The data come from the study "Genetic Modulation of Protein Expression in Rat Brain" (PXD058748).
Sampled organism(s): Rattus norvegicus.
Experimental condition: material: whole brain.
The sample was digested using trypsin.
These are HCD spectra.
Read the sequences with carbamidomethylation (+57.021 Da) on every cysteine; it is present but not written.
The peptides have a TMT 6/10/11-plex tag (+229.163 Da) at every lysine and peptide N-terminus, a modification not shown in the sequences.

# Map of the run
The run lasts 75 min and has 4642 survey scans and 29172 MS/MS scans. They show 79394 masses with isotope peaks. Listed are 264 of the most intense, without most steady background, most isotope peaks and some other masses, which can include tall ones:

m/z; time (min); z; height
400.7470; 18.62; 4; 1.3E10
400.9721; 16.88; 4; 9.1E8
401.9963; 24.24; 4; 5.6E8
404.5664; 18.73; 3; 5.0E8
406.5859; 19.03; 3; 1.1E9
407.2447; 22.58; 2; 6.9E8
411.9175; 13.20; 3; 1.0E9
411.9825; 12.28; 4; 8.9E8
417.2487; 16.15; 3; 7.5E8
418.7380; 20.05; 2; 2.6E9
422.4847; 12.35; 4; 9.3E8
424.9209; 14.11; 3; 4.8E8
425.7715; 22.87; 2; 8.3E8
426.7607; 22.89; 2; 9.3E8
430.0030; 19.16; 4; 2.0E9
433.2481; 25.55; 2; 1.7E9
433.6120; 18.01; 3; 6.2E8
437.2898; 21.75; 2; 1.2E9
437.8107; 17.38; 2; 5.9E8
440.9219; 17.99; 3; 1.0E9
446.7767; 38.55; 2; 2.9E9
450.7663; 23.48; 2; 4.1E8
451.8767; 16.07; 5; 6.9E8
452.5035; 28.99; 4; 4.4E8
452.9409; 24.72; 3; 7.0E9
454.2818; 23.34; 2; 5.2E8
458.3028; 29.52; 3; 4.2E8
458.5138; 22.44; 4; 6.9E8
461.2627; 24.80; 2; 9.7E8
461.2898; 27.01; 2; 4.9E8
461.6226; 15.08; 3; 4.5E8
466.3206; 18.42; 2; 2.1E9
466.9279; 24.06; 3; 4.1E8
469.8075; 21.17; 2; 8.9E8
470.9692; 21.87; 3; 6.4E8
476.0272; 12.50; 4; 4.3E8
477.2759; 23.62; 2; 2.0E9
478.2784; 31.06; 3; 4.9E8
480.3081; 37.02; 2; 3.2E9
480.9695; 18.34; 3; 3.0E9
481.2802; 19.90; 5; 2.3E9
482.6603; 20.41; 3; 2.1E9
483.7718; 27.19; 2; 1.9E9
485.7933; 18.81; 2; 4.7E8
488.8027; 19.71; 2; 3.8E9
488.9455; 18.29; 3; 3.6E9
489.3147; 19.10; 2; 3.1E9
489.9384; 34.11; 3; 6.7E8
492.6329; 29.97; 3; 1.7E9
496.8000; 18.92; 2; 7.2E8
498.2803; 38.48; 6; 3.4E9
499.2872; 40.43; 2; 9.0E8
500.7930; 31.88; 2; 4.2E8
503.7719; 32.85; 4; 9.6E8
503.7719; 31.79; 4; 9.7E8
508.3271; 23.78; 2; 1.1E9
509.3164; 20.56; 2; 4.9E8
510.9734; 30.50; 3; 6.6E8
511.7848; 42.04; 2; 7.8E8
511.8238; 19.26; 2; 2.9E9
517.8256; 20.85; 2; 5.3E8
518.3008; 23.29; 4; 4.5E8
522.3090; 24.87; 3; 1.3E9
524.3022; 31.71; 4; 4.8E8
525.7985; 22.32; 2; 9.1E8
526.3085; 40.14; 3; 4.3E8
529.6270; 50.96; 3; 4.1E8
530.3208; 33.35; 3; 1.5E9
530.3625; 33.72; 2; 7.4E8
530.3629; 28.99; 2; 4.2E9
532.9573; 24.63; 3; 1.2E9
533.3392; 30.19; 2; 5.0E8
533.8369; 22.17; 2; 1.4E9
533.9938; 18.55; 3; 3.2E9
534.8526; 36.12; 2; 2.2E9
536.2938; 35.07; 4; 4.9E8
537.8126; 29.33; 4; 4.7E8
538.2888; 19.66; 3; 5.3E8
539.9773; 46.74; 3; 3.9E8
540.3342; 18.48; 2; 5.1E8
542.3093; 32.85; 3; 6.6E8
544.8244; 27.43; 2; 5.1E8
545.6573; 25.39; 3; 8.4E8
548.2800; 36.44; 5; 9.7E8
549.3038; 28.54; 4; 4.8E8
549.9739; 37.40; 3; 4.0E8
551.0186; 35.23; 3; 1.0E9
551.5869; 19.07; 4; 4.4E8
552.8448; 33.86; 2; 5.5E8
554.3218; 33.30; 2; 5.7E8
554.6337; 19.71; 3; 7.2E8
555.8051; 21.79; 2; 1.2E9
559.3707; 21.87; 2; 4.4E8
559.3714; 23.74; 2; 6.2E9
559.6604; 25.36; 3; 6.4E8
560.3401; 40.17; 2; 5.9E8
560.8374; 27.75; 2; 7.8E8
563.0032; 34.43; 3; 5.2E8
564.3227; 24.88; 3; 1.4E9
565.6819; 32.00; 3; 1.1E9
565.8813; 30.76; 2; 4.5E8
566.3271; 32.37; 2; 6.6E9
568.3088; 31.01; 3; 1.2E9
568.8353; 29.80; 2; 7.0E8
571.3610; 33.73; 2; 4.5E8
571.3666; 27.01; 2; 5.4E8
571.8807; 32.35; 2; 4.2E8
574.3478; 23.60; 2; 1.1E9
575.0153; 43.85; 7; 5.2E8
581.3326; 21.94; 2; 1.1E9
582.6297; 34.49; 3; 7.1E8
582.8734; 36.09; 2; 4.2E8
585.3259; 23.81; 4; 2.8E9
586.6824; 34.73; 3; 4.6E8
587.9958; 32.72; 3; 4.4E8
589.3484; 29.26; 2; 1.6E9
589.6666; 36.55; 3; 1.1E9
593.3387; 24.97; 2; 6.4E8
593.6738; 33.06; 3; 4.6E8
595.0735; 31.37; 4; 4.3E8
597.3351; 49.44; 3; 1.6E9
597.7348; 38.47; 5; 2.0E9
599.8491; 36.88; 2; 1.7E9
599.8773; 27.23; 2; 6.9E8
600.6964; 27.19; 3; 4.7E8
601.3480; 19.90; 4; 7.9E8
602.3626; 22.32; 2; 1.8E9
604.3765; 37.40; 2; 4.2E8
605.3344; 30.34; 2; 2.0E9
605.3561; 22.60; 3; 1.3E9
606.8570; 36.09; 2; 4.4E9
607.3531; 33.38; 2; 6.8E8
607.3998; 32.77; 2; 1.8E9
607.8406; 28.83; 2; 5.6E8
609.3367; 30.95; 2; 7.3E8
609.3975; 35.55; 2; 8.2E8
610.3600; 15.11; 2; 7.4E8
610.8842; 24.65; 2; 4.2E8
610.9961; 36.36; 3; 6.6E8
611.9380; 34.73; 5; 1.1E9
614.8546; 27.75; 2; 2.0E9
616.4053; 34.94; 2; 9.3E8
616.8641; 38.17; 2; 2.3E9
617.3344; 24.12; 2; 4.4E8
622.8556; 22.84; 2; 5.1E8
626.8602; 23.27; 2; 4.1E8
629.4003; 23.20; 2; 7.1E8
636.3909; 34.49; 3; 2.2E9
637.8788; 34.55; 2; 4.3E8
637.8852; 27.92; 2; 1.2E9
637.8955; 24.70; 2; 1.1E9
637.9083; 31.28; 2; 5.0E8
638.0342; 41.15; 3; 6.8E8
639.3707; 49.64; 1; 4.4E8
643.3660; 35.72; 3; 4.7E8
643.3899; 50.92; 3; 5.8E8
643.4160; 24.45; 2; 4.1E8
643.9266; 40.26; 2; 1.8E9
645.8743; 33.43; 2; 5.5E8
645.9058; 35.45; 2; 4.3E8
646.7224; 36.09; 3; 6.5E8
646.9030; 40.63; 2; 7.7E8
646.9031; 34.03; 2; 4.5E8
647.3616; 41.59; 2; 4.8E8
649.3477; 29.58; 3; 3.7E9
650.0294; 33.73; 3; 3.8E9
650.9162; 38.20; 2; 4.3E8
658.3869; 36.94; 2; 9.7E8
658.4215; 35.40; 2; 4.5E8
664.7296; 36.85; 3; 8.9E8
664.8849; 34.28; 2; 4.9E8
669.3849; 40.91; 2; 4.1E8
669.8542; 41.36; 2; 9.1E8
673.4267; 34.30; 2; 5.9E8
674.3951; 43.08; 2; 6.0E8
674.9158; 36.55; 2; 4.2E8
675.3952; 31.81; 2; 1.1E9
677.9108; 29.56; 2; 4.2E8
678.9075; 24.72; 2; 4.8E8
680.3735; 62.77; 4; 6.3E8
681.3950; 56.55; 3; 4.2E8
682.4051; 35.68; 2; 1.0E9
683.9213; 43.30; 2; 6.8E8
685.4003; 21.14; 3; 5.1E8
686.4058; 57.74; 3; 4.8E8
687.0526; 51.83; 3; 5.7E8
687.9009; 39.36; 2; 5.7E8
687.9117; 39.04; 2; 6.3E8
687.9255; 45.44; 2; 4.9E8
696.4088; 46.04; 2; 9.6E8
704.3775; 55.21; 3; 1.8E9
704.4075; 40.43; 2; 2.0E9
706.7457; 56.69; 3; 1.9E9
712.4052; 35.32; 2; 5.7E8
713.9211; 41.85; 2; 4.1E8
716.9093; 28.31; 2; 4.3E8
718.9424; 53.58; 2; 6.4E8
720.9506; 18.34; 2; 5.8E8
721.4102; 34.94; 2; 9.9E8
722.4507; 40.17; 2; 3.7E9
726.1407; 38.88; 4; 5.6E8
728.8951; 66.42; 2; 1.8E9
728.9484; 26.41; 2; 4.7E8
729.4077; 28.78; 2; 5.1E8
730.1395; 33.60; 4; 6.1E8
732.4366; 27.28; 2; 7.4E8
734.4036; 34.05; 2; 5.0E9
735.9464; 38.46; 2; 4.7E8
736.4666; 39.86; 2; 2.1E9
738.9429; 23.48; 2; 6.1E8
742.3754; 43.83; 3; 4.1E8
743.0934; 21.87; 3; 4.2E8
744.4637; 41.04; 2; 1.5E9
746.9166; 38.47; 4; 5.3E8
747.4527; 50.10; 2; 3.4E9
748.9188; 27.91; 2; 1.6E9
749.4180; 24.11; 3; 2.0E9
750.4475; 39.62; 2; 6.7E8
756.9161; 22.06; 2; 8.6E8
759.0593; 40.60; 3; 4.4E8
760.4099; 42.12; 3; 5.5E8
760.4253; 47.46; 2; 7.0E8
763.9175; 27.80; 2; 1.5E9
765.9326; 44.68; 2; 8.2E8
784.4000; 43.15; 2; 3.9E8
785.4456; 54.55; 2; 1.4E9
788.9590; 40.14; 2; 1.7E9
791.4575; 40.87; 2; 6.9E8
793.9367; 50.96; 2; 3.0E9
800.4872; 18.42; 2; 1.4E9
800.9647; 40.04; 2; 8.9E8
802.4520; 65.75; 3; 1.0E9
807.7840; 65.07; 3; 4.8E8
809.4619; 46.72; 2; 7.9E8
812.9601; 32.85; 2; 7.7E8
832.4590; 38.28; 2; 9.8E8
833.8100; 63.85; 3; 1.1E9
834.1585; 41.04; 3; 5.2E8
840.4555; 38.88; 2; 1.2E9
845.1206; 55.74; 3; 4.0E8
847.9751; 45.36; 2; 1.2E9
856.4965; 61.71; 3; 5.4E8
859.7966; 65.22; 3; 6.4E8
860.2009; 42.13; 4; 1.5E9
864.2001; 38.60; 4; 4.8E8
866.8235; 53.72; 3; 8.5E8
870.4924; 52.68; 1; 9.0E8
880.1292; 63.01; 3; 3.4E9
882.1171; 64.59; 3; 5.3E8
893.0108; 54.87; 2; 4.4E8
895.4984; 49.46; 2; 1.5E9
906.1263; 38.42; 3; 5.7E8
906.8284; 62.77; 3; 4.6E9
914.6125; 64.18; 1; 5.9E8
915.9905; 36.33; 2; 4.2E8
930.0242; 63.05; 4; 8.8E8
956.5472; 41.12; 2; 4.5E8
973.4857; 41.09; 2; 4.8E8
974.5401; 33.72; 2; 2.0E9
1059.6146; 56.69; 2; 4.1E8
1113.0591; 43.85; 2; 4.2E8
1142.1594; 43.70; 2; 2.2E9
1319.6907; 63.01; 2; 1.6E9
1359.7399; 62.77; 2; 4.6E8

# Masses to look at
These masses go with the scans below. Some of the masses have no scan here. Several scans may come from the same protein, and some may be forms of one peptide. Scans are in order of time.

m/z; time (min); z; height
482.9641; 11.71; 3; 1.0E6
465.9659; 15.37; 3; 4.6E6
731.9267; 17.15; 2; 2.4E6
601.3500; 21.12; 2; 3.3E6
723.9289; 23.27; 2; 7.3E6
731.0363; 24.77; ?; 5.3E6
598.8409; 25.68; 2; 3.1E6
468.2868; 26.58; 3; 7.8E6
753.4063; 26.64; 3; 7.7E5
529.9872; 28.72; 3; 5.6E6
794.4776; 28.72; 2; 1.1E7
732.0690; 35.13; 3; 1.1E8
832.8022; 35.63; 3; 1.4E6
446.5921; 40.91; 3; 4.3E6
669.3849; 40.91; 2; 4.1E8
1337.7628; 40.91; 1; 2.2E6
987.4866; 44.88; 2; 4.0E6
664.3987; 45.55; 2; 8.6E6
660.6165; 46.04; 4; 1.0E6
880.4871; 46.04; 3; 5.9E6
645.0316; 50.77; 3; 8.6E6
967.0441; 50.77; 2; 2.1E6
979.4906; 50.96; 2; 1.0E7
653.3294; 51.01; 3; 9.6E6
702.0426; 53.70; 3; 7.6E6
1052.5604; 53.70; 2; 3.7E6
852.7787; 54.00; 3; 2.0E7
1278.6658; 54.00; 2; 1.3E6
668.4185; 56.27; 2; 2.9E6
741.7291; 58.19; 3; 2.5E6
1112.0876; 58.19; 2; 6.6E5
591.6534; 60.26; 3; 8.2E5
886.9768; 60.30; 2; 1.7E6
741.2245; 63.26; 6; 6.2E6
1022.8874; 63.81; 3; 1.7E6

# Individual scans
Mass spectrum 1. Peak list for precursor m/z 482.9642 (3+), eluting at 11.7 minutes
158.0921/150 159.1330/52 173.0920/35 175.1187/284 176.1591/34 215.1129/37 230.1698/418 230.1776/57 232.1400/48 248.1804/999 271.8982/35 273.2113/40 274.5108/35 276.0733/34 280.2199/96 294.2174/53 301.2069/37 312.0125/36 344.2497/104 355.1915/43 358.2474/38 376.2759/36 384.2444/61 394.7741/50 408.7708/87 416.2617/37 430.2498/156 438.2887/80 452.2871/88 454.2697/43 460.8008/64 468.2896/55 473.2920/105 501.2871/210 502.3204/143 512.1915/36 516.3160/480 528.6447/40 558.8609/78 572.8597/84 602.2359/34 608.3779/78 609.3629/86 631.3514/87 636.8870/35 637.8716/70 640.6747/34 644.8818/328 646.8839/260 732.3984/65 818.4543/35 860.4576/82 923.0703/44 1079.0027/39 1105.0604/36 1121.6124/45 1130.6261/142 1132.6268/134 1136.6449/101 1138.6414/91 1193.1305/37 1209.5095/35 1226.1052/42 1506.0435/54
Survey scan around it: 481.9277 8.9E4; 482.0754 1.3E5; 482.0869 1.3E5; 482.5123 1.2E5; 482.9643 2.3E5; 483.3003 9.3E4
Fragment ions: y1 +R 175.1187, y2 +G 232.1400, y4 +LA 416.2617, y6 +SQ 631.3514, y7 +T 732.3984, y8 +Q 860.4576, b1++ +K 294.2174, b2++ +Q 358.2474, b3++ +T 408.7708, b4++ +S 452.2871, b5++ +Q 516.3160, b6++ +L 572.8597, b7++ +A 608.3779, b8++ +G 636.8870, y1-NH3 158.0921, y2-NH3 215.1129, intact tag 230.1698
ID: KQTSQLAGR - 99%
Protein: Rap guanine nucleotide exchange factor like 1 (Rapgefl1, A0A8J8XFA0)

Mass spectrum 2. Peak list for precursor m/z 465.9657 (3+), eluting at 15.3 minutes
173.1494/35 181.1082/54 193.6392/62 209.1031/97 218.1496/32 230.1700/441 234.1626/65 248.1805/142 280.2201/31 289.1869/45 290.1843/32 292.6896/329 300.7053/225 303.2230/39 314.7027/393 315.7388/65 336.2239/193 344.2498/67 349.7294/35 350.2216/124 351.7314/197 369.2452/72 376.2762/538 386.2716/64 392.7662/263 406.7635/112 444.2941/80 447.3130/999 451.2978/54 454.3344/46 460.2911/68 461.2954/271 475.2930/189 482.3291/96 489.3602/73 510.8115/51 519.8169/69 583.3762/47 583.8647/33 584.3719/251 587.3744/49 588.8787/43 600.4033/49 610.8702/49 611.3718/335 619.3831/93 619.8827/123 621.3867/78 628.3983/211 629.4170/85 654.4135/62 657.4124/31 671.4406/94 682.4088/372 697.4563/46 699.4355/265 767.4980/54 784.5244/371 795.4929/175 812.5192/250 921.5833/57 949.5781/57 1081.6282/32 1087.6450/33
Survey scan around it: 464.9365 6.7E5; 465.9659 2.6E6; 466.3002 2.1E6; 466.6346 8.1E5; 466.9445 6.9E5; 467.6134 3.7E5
Fragment ions: y1 +K 376.2762, y2 +A 447.3130, y3 +H 584.3719, y3++ 292.6896, y4 +L 697.4563, b1 +R 386.2716, b1++ 193.6392, b3 +IE 628.3983, b3++ 314.7027, b4 +A 699.4355, b4++ 350.2216, b5 +L 812.5192, b5++ 406.7635, b6 +H 949.5781, b6++ 475.2930, b7++ +A 510.8115, b2-NH3 482.3291, b3-NH3 611.3718, b4-NH3 682.4088, b5-NH3 795.4929, a3 600.4033, a4 671.4406, a5 784.5244, a6 921.5833, prec-NH3+++ 460.2911, internal HA-CO 181.1082, internal HA 209.1031, intact tag 230.1700
ID: RIEALHAK - 99%
Protein: Charged multivesicular body protein 7 (Chmp7, D4A7H9)

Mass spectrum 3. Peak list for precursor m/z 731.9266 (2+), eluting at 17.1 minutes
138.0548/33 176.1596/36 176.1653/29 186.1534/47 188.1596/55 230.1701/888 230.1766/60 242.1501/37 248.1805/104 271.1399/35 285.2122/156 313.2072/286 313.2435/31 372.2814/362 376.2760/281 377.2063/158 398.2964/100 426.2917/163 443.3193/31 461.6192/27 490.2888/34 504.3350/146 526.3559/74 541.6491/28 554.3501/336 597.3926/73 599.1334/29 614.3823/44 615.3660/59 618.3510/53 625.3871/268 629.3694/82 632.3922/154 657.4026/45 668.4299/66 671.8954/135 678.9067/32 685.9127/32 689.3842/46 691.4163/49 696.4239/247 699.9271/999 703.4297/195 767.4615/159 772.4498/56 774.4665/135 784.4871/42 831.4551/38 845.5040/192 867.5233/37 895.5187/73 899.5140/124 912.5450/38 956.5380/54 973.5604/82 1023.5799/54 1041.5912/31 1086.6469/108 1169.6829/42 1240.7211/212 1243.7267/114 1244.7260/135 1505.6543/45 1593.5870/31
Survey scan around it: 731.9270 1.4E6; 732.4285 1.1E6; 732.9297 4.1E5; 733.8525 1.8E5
Fragment ions: y1 +K 376.2760, y2 +Q 504.3350, y3 +Q 632.3922, y4 +A 703.4297, y5 +A 774.4665, y6 +A 845.5040, y7 +Q 973.5604, y8 +I 1086.6469, b1 +M[+15.9949] 377.2063, b2 +I 490.2888, b3 +Q 618.3510, b4 +A 689.3842, b6 +AA 831.4551, y3-H2O 614.3823, y3-NH3 615.3660, y7-NH3 956.5380, b2-CH4SO 426.2917, b3-CH4SO 554.3501, b4-CH4SO 625.3871, b5-CH4SO 696.4239, b6-CH4SO 767.4615, b7-CH4SO 895.5187, b8-CH4SO 1023.5799, prec-CH4SO++ 699.9271, internal QAA 271.1399, intact tag 230.1701
ID: M[+15.9949]IQAAAQQK - 99%
Protein: Sedoheptulokinase (Shpk, A6HGI8)

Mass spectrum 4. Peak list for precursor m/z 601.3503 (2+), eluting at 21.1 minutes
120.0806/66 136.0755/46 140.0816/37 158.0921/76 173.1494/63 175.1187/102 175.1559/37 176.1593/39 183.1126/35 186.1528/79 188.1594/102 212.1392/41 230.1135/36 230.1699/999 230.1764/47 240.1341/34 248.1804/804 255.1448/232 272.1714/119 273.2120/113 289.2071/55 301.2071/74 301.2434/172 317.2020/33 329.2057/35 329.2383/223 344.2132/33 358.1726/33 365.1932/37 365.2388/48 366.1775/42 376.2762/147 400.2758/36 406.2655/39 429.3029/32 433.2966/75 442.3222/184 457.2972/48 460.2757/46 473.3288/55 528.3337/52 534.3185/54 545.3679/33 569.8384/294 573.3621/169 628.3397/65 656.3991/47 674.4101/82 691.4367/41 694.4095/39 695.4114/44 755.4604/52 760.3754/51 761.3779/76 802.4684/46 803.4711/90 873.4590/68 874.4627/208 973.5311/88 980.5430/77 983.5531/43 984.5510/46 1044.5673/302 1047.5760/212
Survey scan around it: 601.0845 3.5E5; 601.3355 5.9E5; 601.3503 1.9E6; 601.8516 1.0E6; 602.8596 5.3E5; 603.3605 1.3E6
Fragment ions: y1 +R 175.1187, y2 +P 272.1714, y6 760.3754, y7 +L 873.4590, b1 +V 329.2383, b2 +L 442.3222, b3 +M 573.3621, b4 +T 674.4101, b5 +Q 802.4684, y1-NH3 158.0921, y2-NH3 255.1448, b4-H2O 656.3991, a1 301.2434, a3 545.3679, internal TQQ 358.1726, intact tag 230.1699
ID: VLMTQQPR - 99%
Protein: Nucleolar protein 10 (Nop10l2, A0ABK0LX65)

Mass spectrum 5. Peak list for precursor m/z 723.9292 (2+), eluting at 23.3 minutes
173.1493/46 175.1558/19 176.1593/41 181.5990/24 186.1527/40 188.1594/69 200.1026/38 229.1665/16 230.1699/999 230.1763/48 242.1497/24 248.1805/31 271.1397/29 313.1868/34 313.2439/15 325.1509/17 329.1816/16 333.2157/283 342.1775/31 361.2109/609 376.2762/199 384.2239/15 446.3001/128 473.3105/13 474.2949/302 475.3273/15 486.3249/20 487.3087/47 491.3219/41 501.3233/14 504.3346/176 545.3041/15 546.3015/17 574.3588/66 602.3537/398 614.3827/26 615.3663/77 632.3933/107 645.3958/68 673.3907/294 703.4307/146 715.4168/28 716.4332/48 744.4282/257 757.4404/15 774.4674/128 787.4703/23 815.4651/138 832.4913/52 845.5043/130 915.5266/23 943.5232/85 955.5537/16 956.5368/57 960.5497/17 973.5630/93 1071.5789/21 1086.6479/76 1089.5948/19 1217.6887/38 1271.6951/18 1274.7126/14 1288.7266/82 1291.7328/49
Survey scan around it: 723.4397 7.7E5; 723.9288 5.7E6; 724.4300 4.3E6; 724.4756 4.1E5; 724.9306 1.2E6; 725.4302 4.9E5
Against scan 3, the neutral mass is about 15.99 Da lighter. Shared peaks include scan 3's y1, y2, y3, y4, y5, y6, y7 and y8. Shifted by that mass: that scan's b1 to 361.2109, b2 to 474.2949, b3 to 602.3537, b4 to 673.3907, b6 to 815.4651.
Fragment ions: y1 +K 376.2762, y2 +Q 504.3346, y3 +Q 632.3933, y4 +A 703.4307, y5 +A 774.4674, y6 +A 845.5043, y7 +Q 973.5630, y8 +I 1086.6479, b1 +M 361.2109, b2 +I 474.2949, b3 +Q 602.3537, b4 +A 673.3907, b5 +A 744.4282, b6 +A 815.4651, b7 +Q 943.5232, b8 +Q 1071.5789, y2-H2O 486.3249, y2-NH3 487.3087, y3-H2O 614.3827, y3-NH3 615.3663, y5-NH3 757.4404, y7-NH3 956.5368, a1 333.2157, a2 446.3001, a3 574.3588, a4 645.3958, a5 716.4332, a6 787.4703, a7 915.5266, prec-NH3++ 715.4168, internal QA 200.1026, internal IQ 242.1497, internal QAA 271.1397, internal IQA 313.1868, internal QAAA 342.1775, internal IQAA 384.2239, intact tag 230.1699
ID: MIQAAAQQK - 99%
Protein: Sedoheptulokinase (Shpk, A6HGI8)

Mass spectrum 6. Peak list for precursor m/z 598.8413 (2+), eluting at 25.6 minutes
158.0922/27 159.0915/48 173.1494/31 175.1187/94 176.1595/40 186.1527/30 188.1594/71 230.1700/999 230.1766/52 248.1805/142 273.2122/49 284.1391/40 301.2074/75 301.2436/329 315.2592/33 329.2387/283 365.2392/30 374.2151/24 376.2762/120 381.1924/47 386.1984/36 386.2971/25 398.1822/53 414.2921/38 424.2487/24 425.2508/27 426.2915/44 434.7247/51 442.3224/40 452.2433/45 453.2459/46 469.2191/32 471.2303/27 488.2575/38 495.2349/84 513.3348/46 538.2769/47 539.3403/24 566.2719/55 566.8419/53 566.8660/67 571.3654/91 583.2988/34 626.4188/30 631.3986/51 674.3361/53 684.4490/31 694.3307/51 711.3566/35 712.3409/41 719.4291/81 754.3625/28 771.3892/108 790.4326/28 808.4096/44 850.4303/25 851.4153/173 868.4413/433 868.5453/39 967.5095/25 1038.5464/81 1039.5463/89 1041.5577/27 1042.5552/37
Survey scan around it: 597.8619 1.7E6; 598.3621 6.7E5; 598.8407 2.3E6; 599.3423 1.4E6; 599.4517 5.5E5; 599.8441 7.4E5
Fragment ions: y1 +R 175.1187, y3 +AQ 374.2151, y4 +N 488.2575, y5 +W 674.3361, y6 +P 771.3892, y6++ 386.1984, y7 +P 868.4413, y7++ 434.7247, b1 +V 329.2387, b2 +P 426.2915, y1-NH3 158.0922, y4-NH3 471.2303, y6-NH3 754.3625, y7-NH3 851.4153, a1 301.2436, internal PPW 381.1924, internal PWN 398.1822, internal PWNA 469.2191, internal PPWN 495.2349, internal PPWNA 566.2719, internal PPWNAQ 694.3307, W immonium 159.0915, intact tag 230.1700
ID: VPPWNAQR - 99%
Protein: Synaptotagmin-12 (Syt12, P97610)

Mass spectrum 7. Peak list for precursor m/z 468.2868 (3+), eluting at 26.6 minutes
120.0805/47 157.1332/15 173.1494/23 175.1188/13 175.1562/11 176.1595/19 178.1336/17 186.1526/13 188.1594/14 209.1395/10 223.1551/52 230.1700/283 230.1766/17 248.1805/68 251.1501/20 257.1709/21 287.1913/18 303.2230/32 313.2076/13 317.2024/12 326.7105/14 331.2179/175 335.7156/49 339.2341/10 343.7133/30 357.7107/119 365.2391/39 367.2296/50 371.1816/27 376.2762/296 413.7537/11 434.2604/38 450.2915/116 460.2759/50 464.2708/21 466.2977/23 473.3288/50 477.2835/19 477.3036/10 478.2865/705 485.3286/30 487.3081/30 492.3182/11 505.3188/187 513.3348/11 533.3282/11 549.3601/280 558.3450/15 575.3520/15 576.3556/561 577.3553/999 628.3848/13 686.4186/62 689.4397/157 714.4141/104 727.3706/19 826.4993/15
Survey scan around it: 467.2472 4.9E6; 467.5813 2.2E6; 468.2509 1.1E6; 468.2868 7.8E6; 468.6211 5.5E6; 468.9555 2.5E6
Fragment ions: y1 +K 376.2762, y2 +E 505.3188, y3 +A 576.3556, y4 +I 689.4397, y5 +H 826.4993, y5++ 413.7537, b1 +T 331.2179, b2 +F 478.2865, b3 +V 577.3553, b4 +H 714.4141, b4++ 357.7107, y2-H2O 487.3081, y3-H2O 558.3450, b2-H2O 460.2759, a1 303.2230, a2 450.2915, a3 549.3601, a4 686.4186, internal HI-CO 223.1551, internal HI 251.1501, F immonium 120.0805, intact tag 230.1700
ID: TFVHIAEK - 99%
Protein: non-specific serine/threonine protein kinase (Ttbk1, A0A8I5ZQS3)

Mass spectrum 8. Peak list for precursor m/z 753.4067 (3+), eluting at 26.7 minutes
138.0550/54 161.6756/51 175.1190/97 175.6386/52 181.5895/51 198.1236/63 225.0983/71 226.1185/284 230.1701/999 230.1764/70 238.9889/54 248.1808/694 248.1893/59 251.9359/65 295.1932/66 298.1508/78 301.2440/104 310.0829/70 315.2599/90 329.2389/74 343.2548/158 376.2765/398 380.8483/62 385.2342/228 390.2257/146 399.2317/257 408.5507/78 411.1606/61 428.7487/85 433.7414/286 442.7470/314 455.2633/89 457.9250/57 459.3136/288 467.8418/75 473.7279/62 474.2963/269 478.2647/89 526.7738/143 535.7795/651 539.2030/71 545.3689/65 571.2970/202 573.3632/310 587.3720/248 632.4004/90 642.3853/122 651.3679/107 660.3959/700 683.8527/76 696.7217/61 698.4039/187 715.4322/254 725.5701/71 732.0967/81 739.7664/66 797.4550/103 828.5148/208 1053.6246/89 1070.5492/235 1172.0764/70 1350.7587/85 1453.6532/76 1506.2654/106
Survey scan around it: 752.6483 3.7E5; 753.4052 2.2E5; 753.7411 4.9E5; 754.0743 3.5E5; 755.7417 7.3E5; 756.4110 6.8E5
Fragment ions: y1 +K 376.2765, y3 +QM[+15.9949] 651.3679, b1 +L 343.2548, b2 +M 474.2963, b3 +V 573.3632, b4 +S 660.3959, b5 +H 797.4550, b5++ 399.2317, b6++ +S 442.7470, b7++ +A 478.2647, b8 +D 1070.5492, b8++ 535.7795, b9++ +A 571.2970, b11++ +PQ 683.8527, y2-CH4SO 459.3136, y3-CH4SO 587.3720, y4-CH4SO 715.4322, y5-CH4SO 828.5148, y7-CH4SO 1053.6246, b4-H2O 642.3853, b5-H2O++ 390.2257, b6-H2O++ 433.7414, b8-H2O++ 526.7738, a1 315.2599, a3 545.3689, a4 632.4004, internal PQ-CO 198.1236, internal SH 225.0983, internal PQ 226.1185, internal HSAD 411.1606, intact tag 230.1701
ID: LMVSHSADAPQIQQM[+15.9949]K - 99%
Protein: Spectrin alpha chain, erythrocytic 1 (Spta1, D4A678)

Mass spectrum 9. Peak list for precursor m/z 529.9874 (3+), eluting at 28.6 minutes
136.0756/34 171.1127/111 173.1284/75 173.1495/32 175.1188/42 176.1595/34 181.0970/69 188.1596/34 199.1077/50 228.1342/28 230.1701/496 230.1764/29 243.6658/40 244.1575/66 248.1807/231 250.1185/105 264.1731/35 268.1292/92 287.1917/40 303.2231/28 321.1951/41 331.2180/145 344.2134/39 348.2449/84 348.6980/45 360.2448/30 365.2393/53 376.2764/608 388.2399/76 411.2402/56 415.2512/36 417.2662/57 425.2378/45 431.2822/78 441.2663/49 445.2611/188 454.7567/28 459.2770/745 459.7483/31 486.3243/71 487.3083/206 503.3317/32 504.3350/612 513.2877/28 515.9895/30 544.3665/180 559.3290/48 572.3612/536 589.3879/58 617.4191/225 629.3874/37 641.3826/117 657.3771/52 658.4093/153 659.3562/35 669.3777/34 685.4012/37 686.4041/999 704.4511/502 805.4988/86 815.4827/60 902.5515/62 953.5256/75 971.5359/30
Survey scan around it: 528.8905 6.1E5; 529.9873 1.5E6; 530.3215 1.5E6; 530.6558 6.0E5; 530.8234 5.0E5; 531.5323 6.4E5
Fragment ions: y1 +K 376.2764, y2 +Q 504.3350, y3 +L 617.4191, y4 +S 704.4511, y5 +T 805.4988, y6 +P 902.5515, b1 +T 331.2180, b2 +Q 459.2770, b3 +L 572.3612, b4 +N 686.4041, b7 +PTS 971.5359, y2-H2O 486.3243, y2-NH3 487.3083, y2-NH3++ 244.1575, y4-NH3++ 344.2134, b2-H2O 441.2663, b4-NH3 669.3777, b7-H2O 953.5256, a1 303.2231, a2 431.2822, a3 544.3665, a4 658.4093, internal PT-CO 171.1127, internal PT-H2O 181.0970, internal PT 199.1077, internal LN 228.1342, intact tag 230.1701
ID: TQLNPTSLQK - 99%
Protein: Serine/threonine-protein kinase MARK1 (Mark1, O08678) (or a close relative)

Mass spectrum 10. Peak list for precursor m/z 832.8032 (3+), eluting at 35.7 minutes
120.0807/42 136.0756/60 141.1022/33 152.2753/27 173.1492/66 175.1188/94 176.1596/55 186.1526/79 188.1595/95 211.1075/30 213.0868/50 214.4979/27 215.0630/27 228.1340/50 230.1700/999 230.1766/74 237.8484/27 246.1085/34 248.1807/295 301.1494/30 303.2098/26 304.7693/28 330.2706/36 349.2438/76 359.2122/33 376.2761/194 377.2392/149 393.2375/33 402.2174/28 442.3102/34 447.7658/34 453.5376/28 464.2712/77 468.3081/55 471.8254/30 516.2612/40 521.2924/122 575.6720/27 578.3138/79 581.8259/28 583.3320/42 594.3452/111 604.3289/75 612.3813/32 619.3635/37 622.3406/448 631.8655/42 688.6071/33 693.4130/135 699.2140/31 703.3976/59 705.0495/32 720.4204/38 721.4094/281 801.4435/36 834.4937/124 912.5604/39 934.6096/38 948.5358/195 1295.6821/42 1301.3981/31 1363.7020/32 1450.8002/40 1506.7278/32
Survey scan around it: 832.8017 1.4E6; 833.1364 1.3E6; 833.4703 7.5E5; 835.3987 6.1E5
Fragment ions: y1 +K 376.2761, y4 +NSK 934.6096, y7++ +TSD 619.3635, b1 +F 377.2392, b2 +S 464.2712, b3 +G 521.2924, b4 +T 622.3406, b5 +V 721.4094, b6 +L 834.4937, b7 +N 948.5358, b4-H2O 604.3289, b5-H2O 703.3976, a1 349.2438, a4 594.3452, a5 693.4130, internal SGT 246.1085, F immonium 120.0807, intact tag 230.1700
ID: FSGTVLNVPDTSDNSKK - 98%
Protein: Serine/threonine-protein kinase MRCK beta (Cdc42bpb, Q7TT49)

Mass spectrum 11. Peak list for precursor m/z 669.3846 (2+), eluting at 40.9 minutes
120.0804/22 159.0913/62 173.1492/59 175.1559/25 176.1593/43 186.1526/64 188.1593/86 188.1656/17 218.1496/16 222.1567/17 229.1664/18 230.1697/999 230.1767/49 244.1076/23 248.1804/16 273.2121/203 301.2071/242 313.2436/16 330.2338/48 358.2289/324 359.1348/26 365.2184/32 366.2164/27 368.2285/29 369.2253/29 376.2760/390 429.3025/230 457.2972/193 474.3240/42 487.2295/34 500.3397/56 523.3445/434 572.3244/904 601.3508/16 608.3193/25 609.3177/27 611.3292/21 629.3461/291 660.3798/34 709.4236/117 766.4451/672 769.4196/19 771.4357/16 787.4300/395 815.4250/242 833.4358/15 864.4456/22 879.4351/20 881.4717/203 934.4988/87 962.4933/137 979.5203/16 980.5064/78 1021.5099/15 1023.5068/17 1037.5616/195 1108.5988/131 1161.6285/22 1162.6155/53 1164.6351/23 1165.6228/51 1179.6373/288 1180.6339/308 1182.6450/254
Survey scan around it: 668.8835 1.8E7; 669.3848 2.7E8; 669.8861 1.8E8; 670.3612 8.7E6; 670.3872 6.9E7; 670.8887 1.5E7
Fragment ions: y1 +K 376.2760, y2 +F 523.3445, y3 +W 709.4236, y4 +G 766.4451, y5 +D 881.4717, y7 +GV 1037.5616, b1 +A 301.2071, b2 +G 358.2289, b3 +V 457.2972, b4 +D 572.3244, b5 +G 629.3461, b6 +W 815.4250, b7 +F 962.4933, y5-NH3 864.4456, b5-H2O 611.3292, a1 273.2121, a2 330.2338, a3 429.3025, a5 601.3508, a6 787.4300, a7 934.4988, prec-H2O++ 660.3798, internal GW 244.1076, internal DGW 359.1348, F immonium 120.0804, W immonium 159.0913, intact tag 230.1697
ID: AGVDGWFK - 99%
Protein: Protein kinase C beta type (Prkcb, P68403)

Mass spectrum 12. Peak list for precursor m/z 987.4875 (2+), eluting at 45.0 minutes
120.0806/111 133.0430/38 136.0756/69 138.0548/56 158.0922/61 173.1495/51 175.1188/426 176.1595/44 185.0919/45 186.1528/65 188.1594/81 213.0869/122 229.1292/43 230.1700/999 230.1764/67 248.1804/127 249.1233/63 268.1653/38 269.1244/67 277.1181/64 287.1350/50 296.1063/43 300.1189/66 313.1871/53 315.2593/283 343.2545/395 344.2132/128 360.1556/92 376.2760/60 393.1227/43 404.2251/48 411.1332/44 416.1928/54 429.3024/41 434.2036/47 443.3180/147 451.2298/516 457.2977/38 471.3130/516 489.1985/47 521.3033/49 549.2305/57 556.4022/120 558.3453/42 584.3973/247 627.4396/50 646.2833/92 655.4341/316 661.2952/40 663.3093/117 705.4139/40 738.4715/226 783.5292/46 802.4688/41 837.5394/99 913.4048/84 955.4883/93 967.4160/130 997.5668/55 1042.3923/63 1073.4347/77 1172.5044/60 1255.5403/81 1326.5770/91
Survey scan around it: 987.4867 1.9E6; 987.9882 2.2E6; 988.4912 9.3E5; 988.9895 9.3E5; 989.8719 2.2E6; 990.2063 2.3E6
Fragment ions: y1 +R 175.1188, y3 +FE 451.2298, y5 +PD 663.3093, y7 +YS 913.4048, y8 +C 1073.4347, y9 +V 1172.5044, b1 +L 343.2545, b2 +Q 471.3130, b3 +L 584.3973, b4 +A 655.4341, b5 +M[+15.9949] 802.4688, y1-NH3 158.0922, y2-NH3 287.1350, y3-NH3 434.2036, y4-NH3 549.2305, y5-NH3 646.2833, y10-CH4SO 1255.5403, y11-CH4SO 1326.5770, b5-CH4SO 738.4715, b6-CH4SO 837.5394, b7-CH4SO 997.5668, a1 315.2593, a2 443.3180, a3 556.4022, a4 627.4396, prec-CH4SO++ 955.4883, internal SP 185.0919, internal PD 213.0869, internal FE-CO 249.1233, internal FE 277.1181, internal SPD 300.1189, internal QLA 313.1871, internal PDF 360.1556, internal CYS-H2O 393.1227, internal CYS 411.1332, internal PDFE 489.1985, F immonium 120.0806, C(cam) immonium 133.0430, Y immonium 136.0756, intact tag 230.1700
ID: LQLAM[+15.9949]VCYSPDFER - 99%
Protein: Glutathione S-transferase Mu 2 (Gstm2, P08010)

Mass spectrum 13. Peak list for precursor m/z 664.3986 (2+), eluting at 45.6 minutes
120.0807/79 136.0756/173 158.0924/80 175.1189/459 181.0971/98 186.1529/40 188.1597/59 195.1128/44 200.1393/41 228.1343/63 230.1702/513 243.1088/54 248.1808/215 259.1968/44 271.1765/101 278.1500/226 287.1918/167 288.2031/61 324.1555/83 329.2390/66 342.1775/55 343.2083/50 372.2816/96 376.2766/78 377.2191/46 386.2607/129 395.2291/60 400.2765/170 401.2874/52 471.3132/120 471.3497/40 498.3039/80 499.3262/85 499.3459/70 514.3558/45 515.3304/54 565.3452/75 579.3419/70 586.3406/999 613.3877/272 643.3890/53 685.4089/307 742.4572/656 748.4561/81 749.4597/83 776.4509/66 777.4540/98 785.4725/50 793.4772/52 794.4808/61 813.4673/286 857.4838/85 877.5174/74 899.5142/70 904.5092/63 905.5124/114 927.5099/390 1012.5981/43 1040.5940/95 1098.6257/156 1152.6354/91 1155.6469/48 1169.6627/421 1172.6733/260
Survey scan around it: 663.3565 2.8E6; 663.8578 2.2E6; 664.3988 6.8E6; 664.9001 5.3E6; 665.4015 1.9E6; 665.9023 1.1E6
Fragment ions: y1 +R 175.1189, y2 +L 288.2031, y3 +L 401.2874, y4 +N 515.3304, y5 +Q 643.3890, y6 +V 742.4572, y7 +D 857.4838, b1 +G 287.1918, b2 +L 400.2765, b3 +A 471.3132, b4 +D 586.3406, b5 +V 685.4089, b6 +Q 813.4673, b7 +N 927.5099, b8 +L 1040.5940, y1-NH3 158.0924, y2-NH3 271.1765, y4-NH3 498.3039, a1 259.1968, a2 372.2816, a6 785.4725, a7 899.5142, a8 1012.5981, internal VQ-CO 200.1393, internal VQ 228.1343, internal QN 243.1088, internal VQN 342.1775, intact tag 230.1702
ID: GLADVQNLLR - 99%
Protein: Spectrin alpha chain, erythrocytic 1 (Spta1, D4A678)

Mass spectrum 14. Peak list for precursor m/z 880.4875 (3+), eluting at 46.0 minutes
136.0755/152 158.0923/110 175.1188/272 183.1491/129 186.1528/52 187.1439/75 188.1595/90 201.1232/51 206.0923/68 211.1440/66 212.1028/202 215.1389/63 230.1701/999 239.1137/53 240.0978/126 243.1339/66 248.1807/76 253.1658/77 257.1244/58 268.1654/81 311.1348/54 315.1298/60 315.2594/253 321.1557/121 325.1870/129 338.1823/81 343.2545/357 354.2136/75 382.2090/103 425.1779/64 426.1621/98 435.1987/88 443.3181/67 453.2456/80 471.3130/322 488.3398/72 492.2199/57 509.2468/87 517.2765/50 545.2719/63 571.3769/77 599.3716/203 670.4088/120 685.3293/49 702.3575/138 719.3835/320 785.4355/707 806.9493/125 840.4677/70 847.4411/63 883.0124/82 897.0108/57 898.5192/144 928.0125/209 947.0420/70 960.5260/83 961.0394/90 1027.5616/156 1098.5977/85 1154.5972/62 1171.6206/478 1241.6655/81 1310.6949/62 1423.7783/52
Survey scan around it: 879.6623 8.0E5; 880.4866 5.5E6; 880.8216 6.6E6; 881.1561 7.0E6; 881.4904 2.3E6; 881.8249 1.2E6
Fragment ions: y1 +R 175.1188, y2 +Y 338.1823, y4 +GN 509.2468, y6 +PL 719.3835, y7 +Q 847.4411, y8 +L 960.5260, y10 +PN 1171.6206, y14++ 806.9493, y16++ +IE 928.0125, b1 +L 343.2545, b2 +Q 471.3130, b3 +Q 599.3716, b4 +A 670.4088, b5 +D 785.4355, b6 +I 898.5192, b7 +E 1027.5616, b8 +A 1098.5977, b13++ 840.4677, b14++ +L 897.0108, b15++ +Q 961.0394, y1-NH3 158.0923, y2-NH3 321.1557, y3-NH3 435.1987, y4-NH3 492.2199, y6-NH3 702.3575, y10-NH3 1154.5972, y11-NH3 1310.6949, y12-NH3 1423.7783, a1 315.2594, a2 443.3181, a3 571.3769, internal PL-CO 183.1491, internal TL-CO 187.1439, internal PL 211.1440, internal PN 212.1028, internal TL 215.1389, internal IE 243.1339, internal QQ 257.1244, internal PLG 268.1654, internal QAD 315.1298, internal PNL 325.1870, internal PLGN 382.2090, internal PNLQ 453.2456, internal PLGNY 545.2719, Y immonium 136.0755, intact tag 230.1701
ID: LQQADIEATLRPNLQPLGNYR - 99%
Protein: PNMA family member 8B (Pnma8b, D3ZQN3)

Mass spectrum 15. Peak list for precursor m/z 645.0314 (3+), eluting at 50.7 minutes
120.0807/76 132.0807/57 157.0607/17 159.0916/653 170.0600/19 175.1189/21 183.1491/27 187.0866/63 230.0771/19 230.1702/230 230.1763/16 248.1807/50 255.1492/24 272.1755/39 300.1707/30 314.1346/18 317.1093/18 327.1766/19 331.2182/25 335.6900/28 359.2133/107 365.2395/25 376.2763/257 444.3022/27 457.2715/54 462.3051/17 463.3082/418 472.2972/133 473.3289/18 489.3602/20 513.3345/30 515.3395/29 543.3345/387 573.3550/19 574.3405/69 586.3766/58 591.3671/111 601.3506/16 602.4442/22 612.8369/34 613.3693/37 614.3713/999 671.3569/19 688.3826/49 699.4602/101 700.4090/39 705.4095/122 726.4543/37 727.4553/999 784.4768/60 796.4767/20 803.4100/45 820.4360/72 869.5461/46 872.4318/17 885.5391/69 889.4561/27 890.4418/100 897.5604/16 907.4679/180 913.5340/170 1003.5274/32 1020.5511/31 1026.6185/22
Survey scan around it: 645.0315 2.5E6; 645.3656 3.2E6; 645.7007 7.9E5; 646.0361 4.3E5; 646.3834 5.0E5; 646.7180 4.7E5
Fragment ions: y1 +K 376.2763, y2 +S 463.3082, y3 +Q 591.3671, y4 +N 705.4095, y5 +D 820.4360, y6 +S 907.4679, y7 +L 1020.5511, b1 +E 359.2133, b2 +L 472.2972, b3 +A 543.3345, b4 +A 614.3713, b5 +L 727.4553, b6 +W 913.5340, b7 +L 1026.6185, y3-H2O 573.3550, y3-NH3 574.3405, y4-NH3 688.3826, y5-NH3 803.4100, y6-H2O 889.4561, y6-NH3 890.4418, y7-NH3 1003.5274, a1 331.2182, a2 444.3022, a3 515.3395, a4 586.3766, a5 699.4602, a6 885.5391, internal DN 230.0771, internal LW-CO 272.1755, internal LW 300.1707, internal SDN 317.1093, W immonium 159.0916, intact tag 230.1702
ID: ELAALWLSDNQSK - 99%
Protein: Leucine-rich repeat-containing protein 7 (Lrrc7, P70587)

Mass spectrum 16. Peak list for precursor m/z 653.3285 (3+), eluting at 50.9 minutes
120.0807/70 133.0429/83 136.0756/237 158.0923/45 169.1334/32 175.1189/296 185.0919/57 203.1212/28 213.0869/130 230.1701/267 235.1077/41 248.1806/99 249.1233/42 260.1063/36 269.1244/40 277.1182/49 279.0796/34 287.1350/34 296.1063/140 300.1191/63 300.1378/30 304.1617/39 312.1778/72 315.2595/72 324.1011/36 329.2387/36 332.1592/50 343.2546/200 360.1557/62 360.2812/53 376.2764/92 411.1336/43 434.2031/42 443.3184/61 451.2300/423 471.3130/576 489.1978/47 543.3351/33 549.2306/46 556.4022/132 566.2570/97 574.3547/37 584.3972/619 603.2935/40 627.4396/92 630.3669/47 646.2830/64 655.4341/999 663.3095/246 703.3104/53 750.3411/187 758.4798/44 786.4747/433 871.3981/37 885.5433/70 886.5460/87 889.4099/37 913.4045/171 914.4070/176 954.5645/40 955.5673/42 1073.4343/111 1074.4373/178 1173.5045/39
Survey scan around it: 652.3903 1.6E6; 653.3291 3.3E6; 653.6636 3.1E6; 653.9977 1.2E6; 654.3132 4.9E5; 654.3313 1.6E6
Compared with scan 12, the neutral mass is about 16.00 Da lighter. Shared peaks include that scan's b2, b3, b4, y1, y3, y5, y7 and y8. Shifted by that mass: scan 12's b5 to 786.4747.
Fragment ions: y1 +R 175.1189, y2 +E 304.1617, y3 +F 451.2300, y4 +D 566.2570, y5 +P 663.3095, y5++ 332.1592, y6 +S 750.3411, y7 +Y 913.4045, y8 +C 1073.4343, b1 +L 343.2546, b2 +Q 471.3130, b3 +L 584.3972, b4 +A 655.4341, b5 +M 786.4747, b6 +V 885.5433, y1-NH3 158.0923, y2-NH3 287.1350, y3-NH3 434.2031, y4-NH3 549.2306, y5-NH3 646.2830, a1 315.2595, a2 443.3184, a3 556.4022, a4 627.4396, a5 758.4798, internal SP 185.0919, internal PD 213.0869, internal FE-CO 249.1233, internal VC 260.1063, internal FE 277.1182, internal CY-CO 296.1063, internal SPD 300.1191, internal CY 324.1011, internal PDF 360.1557, internal CYS 411.1336, internal PDFE 489.1978, F immonium 120.0807, C(cam) immonium 133.0429, Y immonium 136.0756, intact tag 230.1701, y7 iso1 914.4070
ID: LQLAMVCYSPDFER - 99%
Protein: Glutathione S-transferase Mu 2 (Gstm2, P08010)

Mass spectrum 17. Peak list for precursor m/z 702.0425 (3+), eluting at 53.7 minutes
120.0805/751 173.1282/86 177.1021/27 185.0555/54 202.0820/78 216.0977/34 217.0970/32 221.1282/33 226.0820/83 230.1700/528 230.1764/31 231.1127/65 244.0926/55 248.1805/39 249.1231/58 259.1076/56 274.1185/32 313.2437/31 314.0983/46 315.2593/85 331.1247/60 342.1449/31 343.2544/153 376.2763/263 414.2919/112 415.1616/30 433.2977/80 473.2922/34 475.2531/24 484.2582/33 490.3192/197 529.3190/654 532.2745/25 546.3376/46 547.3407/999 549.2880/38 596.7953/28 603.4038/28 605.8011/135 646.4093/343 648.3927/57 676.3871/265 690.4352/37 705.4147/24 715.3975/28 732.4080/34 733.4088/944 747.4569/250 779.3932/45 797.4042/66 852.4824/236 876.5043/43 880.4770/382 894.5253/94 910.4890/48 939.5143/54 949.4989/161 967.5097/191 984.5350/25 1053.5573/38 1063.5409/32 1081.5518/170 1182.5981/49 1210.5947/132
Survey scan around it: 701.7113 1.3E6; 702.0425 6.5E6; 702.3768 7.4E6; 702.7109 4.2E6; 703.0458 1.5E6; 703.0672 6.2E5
Fragment ions: y1 +K 376.2763, y2 +N 490.3192, y3 +G 547.3407, y4 +V 646.4093, y5 +T 747.4569, y6 +F 894.5253, b1 +I 343.2544, b2 +A 414.2919, b3 +D 529.3190, b4 +F 676.3871, b5 +G 733.4088, b6 +F 880.4770, b7 +S 967.5097, b8 +N 1081.5518, b9 +E 1210.5947, y2-NH3 473.2922, y12-H2O++ 779.3932, b5-H2O 715.3975, b7-H2O 949.4989, b8-H2O 1063.5409, a1 315.2593, a4 648.3927, a5 705.4147, a6 852.4824, a7 939.5143, a8 1053.5573, a9 1182.5981, internal SN 202.0820, internal NE-CO 216.0977, internal FT-CO 221.1282, internal NE-H2O 226.0820, internal FT-H2O 231.1127, internal NE 244.0926, internal FT 249.1231, internal SNE 331.1247, F immonium 120.0805, intact tag 230.1700
ID: IADFGFSNEFTVGNK - 99%
Protein: Serine/threonine-protein kinase MARK1 (Mark1, O08678)

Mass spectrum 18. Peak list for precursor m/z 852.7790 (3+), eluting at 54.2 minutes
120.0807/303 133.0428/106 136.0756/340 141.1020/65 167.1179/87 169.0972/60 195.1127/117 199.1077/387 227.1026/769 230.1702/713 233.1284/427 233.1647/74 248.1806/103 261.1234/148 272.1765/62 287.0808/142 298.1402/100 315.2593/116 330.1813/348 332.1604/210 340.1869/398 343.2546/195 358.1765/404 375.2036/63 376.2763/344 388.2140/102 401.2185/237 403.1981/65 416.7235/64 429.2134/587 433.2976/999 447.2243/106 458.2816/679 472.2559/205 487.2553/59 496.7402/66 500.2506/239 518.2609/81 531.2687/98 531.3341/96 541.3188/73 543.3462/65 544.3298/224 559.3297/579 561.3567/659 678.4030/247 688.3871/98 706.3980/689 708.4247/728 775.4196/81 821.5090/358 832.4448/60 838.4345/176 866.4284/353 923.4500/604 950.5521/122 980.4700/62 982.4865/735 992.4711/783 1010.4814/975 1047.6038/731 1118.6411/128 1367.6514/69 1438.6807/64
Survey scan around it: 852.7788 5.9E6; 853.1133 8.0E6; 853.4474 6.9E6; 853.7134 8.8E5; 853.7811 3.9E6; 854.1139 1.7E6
Fragment ions: y1 +K 376.2763, y2 +G 433.2976, y3 +Q 561.3567, y4 +F 708.4247, y5 +L 821.5090, y6 +E 950.5521, y7 +P 1047.6038, y8 +A 1118.6411, b1 +L 343.2546, b2 +D 458.2816, b3 +T 559.3297, b4 +F 706.3980, b5 +C 866.4284, b6 +G 923.4500, b7 +S 1010.4814, b10 +PPY 1367.6514, b11 +A 1438.6807, y3-H2O 543.3462, y3-NH3 544.3298, b3-H2O 541.3188, b4-H2O 688.3871, b7-H2O 992.4711, a1 315.2593, a3 531.3341, a4 678.4030, a5 838.4345, a7 982.4865, internal AP-CO 141.1020, internal PP-CO 167.1179, internal AP 169.0972, internal PP 195.1127, internal PE-CO 199.1077, internal PE 227.1026, internal PY-CO 233.1284, internal PY 261.1234, internal APE 298.1402, internal PYA 332.1604, internal PEL 340.1869, internal PPY 358.1765, internal PYAA 403.1981, internal PPYA 429.2134, internal PELF 487.2553, internal PPYAA 500.2506, internal ELFQ 518.2609, F immonium 120.0807, C(cam) immonium 133.0428, Y immonium 136.0756, intact tag 230.1702
ID: LDTFCGSPPYAAPELFQGK - 99%
Protein: Serine/threonine-protein kinase MARK1 (Mark1, O08678) (or a close relative)

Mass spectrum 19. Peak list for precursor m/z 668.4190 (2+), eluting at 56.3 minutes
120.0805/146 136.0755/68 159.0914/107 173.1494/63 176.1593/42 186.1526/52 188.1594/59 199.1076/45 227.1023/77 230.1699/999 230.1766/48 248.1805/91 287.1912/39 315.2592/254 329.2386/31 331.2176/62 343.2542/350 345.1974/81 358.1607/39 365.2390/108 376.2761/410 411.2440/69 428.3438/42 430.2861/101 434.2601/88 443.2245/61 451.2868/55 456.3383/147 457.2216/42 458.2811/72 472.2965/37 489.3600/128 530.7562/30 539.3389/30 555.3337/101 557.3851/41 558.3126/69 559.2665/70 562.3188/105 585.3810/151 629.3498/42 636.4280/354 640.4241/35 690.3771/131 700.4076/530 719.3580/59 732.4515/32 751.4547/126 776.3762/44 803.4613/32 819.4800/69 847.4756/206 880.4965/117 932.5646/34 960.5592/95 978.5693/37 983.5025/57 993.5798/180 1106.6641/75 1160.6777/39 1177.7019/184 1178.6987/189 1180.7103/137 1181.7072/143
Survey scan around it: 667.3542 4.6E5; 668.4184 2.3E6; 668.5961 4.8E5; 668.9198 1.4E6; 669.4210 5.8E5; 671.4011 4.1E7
Fragment ions: y1 +K 376.2761, y2 +L 489.3600, y3 +F 636.4280, y4 +D 751.4547, y5 +E 880.4965, y6 +L 993.5798, b1 +L 343.2542, b2 +L 456.3383, b3 +E 585.3810, b4 +D 700.4076, b5 +F 847.4756, b6 +L 960.5592, a1 315.2592, a2 428.3438, a3 557.3851, a5 819.4800, a6 932.5646, internal LED 358.1607, F immonium 120.0805, intact tag 230.1699
ID: LLEDFLK - 99%
Protein: Ral guanine nucleotide dissociation stimulator like 3 (Ralgdsl3, A0ABK0LCF5)

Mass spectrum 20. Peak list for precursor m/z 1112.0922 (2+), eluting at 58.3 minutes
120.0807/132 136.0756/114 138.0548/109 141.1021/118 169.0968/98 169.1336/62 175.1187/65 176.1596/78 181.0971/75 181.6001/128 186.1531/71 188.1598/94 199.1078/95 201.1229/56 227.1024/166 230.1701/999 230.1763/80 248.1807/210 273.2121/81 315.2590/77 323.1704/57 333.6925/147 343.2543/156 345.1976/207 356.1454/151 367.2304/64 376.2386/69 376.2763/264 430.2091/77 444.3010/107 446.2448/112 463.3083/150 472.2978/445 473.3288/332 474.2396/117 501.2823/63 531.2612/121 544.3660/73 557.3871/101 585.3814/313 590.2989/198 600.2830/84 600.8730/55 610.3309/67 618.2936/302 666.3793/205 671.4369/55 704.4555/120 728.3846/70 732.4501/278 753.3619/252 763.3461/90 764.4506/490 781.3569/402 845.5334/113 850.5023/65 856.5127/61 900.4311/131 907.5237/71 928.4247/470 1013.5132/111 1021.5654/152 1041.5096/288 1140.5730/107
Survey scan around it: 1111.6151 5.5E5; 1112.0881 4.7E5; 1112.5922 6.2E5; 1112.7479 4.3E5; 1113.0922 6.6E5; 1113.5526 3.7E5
Fragment ions: y1 +K 376.2763, y2 +S 463.3083, y5 +PGF 764.4506, b1 +D 345.1976, b2 +E 474.2396, b3 +G 531.2612, b4 +S 618.2936, b5 +Y 781.3569, b6 +F 928.4247, b7 +L 1041.5096, b8 +V 1140.5730, b4-H2O 600.2830, b5-H2O 763.3461, a2 446.2448, a4 590.2989, a5 753.3619, a6 900.4311, a7 1013.5132, F immonium 120.0807, Y immonium 136.0756, intact tag 230.1701
ID: DEGSYFLVYGVPGFSK - 99%
Protein: Acetylcholinesterase (Ache, P37136)

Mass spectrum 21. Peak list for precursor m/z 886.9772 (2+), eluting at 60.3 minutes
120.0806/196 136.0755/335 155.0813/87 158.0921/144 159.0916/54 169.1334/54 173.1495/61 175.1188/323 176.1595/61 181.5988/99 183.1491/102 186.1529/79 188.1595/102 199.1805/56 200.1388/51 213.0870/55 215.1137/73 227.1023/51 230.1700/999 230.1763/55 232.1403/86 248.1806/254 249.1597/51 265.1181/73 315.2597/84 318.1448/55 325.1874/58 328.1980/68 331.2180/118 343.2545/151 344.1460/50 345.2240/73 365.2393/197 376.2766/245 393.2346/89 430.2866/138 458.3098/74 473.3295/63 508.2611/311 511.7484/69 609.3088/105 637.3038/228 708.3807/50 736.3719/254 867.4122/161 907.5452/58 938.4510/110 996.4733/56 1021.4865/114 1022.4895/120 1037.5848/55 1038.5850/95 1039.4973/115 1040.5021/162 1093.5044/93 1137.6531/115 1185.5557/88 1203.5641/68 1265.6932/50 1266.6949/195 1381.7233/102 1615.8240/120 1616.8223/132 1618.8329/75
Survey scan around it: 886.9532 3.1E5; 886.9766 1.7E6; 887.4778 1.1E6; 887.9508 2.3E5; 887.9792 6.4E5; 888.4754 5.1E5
Fragment ions: y1 +R 175.1188, y2 +G 232.1403, y3 +L 345.2240, y4 +L 458.3098, y9 1037.5848, y11 +EV 1265.6932, b1 +Y 393.2346, b2 +D 508.2611, b3 +E 637.3038, b4 +V 736.3719, b5 +M 867.4122, b6 +A 938.4510, b7 +T 1039.4973, y1-NH3 158.0921, y2-NH3 215.1137, y3-NH3 328.1980, b7-H2O 1021.4865, a1 365.2393, a3 609.3088, a4 708.3807, internal DEV 344.1460, Y immonium 136.0755, intact tag 230.1700, b7-H2O iso1 1022.4895
ID: YDEVMATYILLGR - 99%
Protein: Serine/threonine-protein kinase MARK1 (Mark1, O08678)

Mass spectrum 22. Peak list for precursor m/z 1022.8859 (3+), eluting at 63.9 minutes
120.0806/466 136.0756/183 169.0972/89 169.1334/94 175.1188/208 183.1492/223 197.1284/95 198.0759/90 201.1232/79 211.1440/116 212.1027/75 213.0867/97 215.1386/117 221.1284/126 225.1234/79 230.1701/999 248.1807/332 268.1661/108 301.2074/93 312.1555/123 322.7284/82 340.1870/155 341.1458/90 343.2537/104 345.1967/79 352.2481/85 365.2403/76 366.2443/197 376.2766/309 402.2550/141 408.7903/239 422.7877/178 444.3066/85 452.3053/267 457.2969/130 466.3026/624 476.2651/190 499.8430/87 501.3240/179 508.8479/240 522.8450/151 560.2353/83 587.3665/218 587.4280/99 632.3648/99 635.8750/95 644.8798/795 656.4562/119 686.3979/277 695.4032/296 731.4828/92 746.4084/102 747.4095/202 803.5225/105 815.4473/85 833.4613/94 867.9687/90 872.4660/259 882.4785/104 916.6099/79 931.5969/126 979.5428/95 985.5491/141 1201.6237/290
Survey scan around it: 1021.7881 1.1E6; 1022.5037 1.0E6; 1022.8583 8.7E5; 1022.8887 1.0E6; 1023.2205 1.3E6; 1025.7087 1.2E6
Fragment ions: y1 +R 175.1188, y4 +LMG 476.2651, y7 +PLE 815.4473, y8 +G 872.4660, y9 +L 985.5491, y11 +SE 1201.6237, b1 +K 587.4280, b2++ +G 322.7284, b3 +S 731.4828, b3++ 366.2443, b4++ +L 422.7877, b5 +S 931.5969, b5++ 466.3026, b6++ +I 522.8450, b7++ +E 587.3665, b8++ +D 644.8798, b9++ +T 695.4032, b11++ +FE 833.4613, b5-H2O++ 457.2969, b8-H2O++ 635.8750, b9-H2O++ 686.3979, b12-H2O++ 867.9687, internal PL-CO 183.1492, internal SL 201.1232, internal PL 211.1440, internal LGP 268.1661, internal PLE 340.1870, F immonium 120.0806, intact tag 230.1701
ID: KGSLSIEDTFESISELGPLELMGR - 99%
Protein: Synaptotagmin-12 (Syt12, P97610)

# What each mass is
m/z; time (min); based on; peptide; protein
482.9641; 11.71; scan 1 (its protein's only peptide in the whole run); KQTSQLAGR; Rapgefl1 (rests on one peptide)
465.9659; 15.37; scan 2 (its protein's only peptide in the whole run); RIEALHAK; Chmp7 (rests on one peptide)
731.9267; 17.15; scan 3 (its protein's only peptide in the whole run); M[+15.9949]IQAAAQQK; Shpk (rests on one peptide)
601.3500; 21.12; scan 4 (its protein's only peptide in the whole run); VLMTQQPR; Nop10l2 (rests on one peptide)
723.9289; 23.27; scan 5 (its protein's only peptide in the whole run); MIQAAAQQK; Shpk (rests on one peptide)
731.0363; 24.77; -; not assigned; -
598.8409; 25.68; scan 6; VPPWNAQR; Syt12
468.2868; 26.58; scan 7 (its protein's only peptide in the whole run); TFVHIAEK; Ttbk1 (rests on one peptide)
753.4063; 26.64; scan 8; LMVSHSADAPQIQQM[+15.9949]K; Spta1
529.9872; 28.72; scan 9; TQLNPTSLQK; Mark1 (or a close relative)
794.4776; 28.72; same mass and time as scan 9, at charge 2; TQLNPTSLQK; Mark1 (or a close relative)
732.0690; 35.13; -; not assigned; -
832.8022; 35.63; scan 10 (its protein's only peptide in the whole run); FSGTVLNVPDTSDNSKK; Cdc42bpb (rests on one peptide)
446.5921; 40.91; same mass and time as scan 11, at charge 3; AGVDGWFK; Prkcb
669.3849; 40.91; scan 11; AGVDGWFK; Prkcb
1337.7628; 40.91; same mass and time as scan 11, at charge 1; AGVDGWFK; Prkcb
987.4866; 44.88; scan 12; LQLAM[+15.9949]VCYSPDFER; Gstm2
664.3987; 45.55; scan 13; GLADVQNLLR; Spta1
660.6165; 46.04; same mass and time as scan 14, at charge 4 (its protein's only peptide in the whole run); LQQADIEATLRPNLQPLGNYR; Pnma8b (rests on one peptide)
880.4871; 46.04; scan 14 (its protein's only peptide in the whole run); LQQADIEATLRPNLQPLGNYR; Pnma8b (rests on one peptide)
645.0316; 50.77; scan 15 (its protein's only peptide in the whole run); ELAALWLSDNQSK; Lrrc7 (rests on one peptide)
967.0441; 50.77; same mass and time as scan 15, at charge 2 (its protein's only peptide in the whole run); ELAALWLSDNQSK; Lrrc7 (rests on one peptide)
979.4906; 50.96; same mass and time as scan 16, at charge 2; LQLAMVCYSPDFER; Gstm2
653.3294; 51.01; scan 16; LQLAMVCYSPDFER; Gstm2
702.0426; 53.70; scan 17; IADFGFSNEFTVGNK; Mark1
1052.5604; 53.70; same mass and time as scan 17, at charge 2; IADFGFSNEFTVGNK; Mark1
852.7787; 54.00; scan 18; LDTFCGSPPYAAPELFQGK; Mark1 (or a close relative)
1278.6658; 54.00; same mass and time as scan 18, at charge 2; LDTFCGSPPYAAPELFQGK; Mark1 (or a close relative)
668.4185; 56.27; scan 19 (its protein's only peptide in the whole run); LLEDFLK; Ralgdsl3 (rests on one peptide)
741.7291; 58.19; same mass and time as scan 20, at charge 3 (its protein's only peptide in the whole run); DEGSYFLVYGVPGFSK; Ache (rests on one peptide)
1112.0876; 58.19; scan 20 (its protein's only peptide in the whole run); DEGSYFLVYGVPGFSK; Ache (rests on one peptide)
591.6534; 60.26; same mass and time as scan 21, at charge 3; YDEVMATYILLGR; Mark1
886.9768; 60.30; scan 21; YDEVMATYILLGR; Mark1
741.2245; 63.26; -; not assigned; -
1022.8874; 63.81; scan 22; KGSLSIEDTFESISELGPLELMGR; Syt12

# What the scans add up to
- Scans 6 and 22: 2 peptides of Synaptotagmin-12 (Syt12, P97610). These scans cover residues 78-85 and 95-118 of its 421 residues.
- Scans 8 and 13: 2 peptides of Spectrin alpha chain, erythrocytic 1 (Spta1, D4A678). These scans cover residues 328-343 and 716-725 of its 2415 residues.
- Scans 9, 17, 18 and 21: 4 peptides of Serine/threonine-protein kinase MARK1 (Mark1, O08678). These scans cover residues 94-103, 198-231 and 358-370 of its 793 residues. 2 of the peptides could also come from a close relative.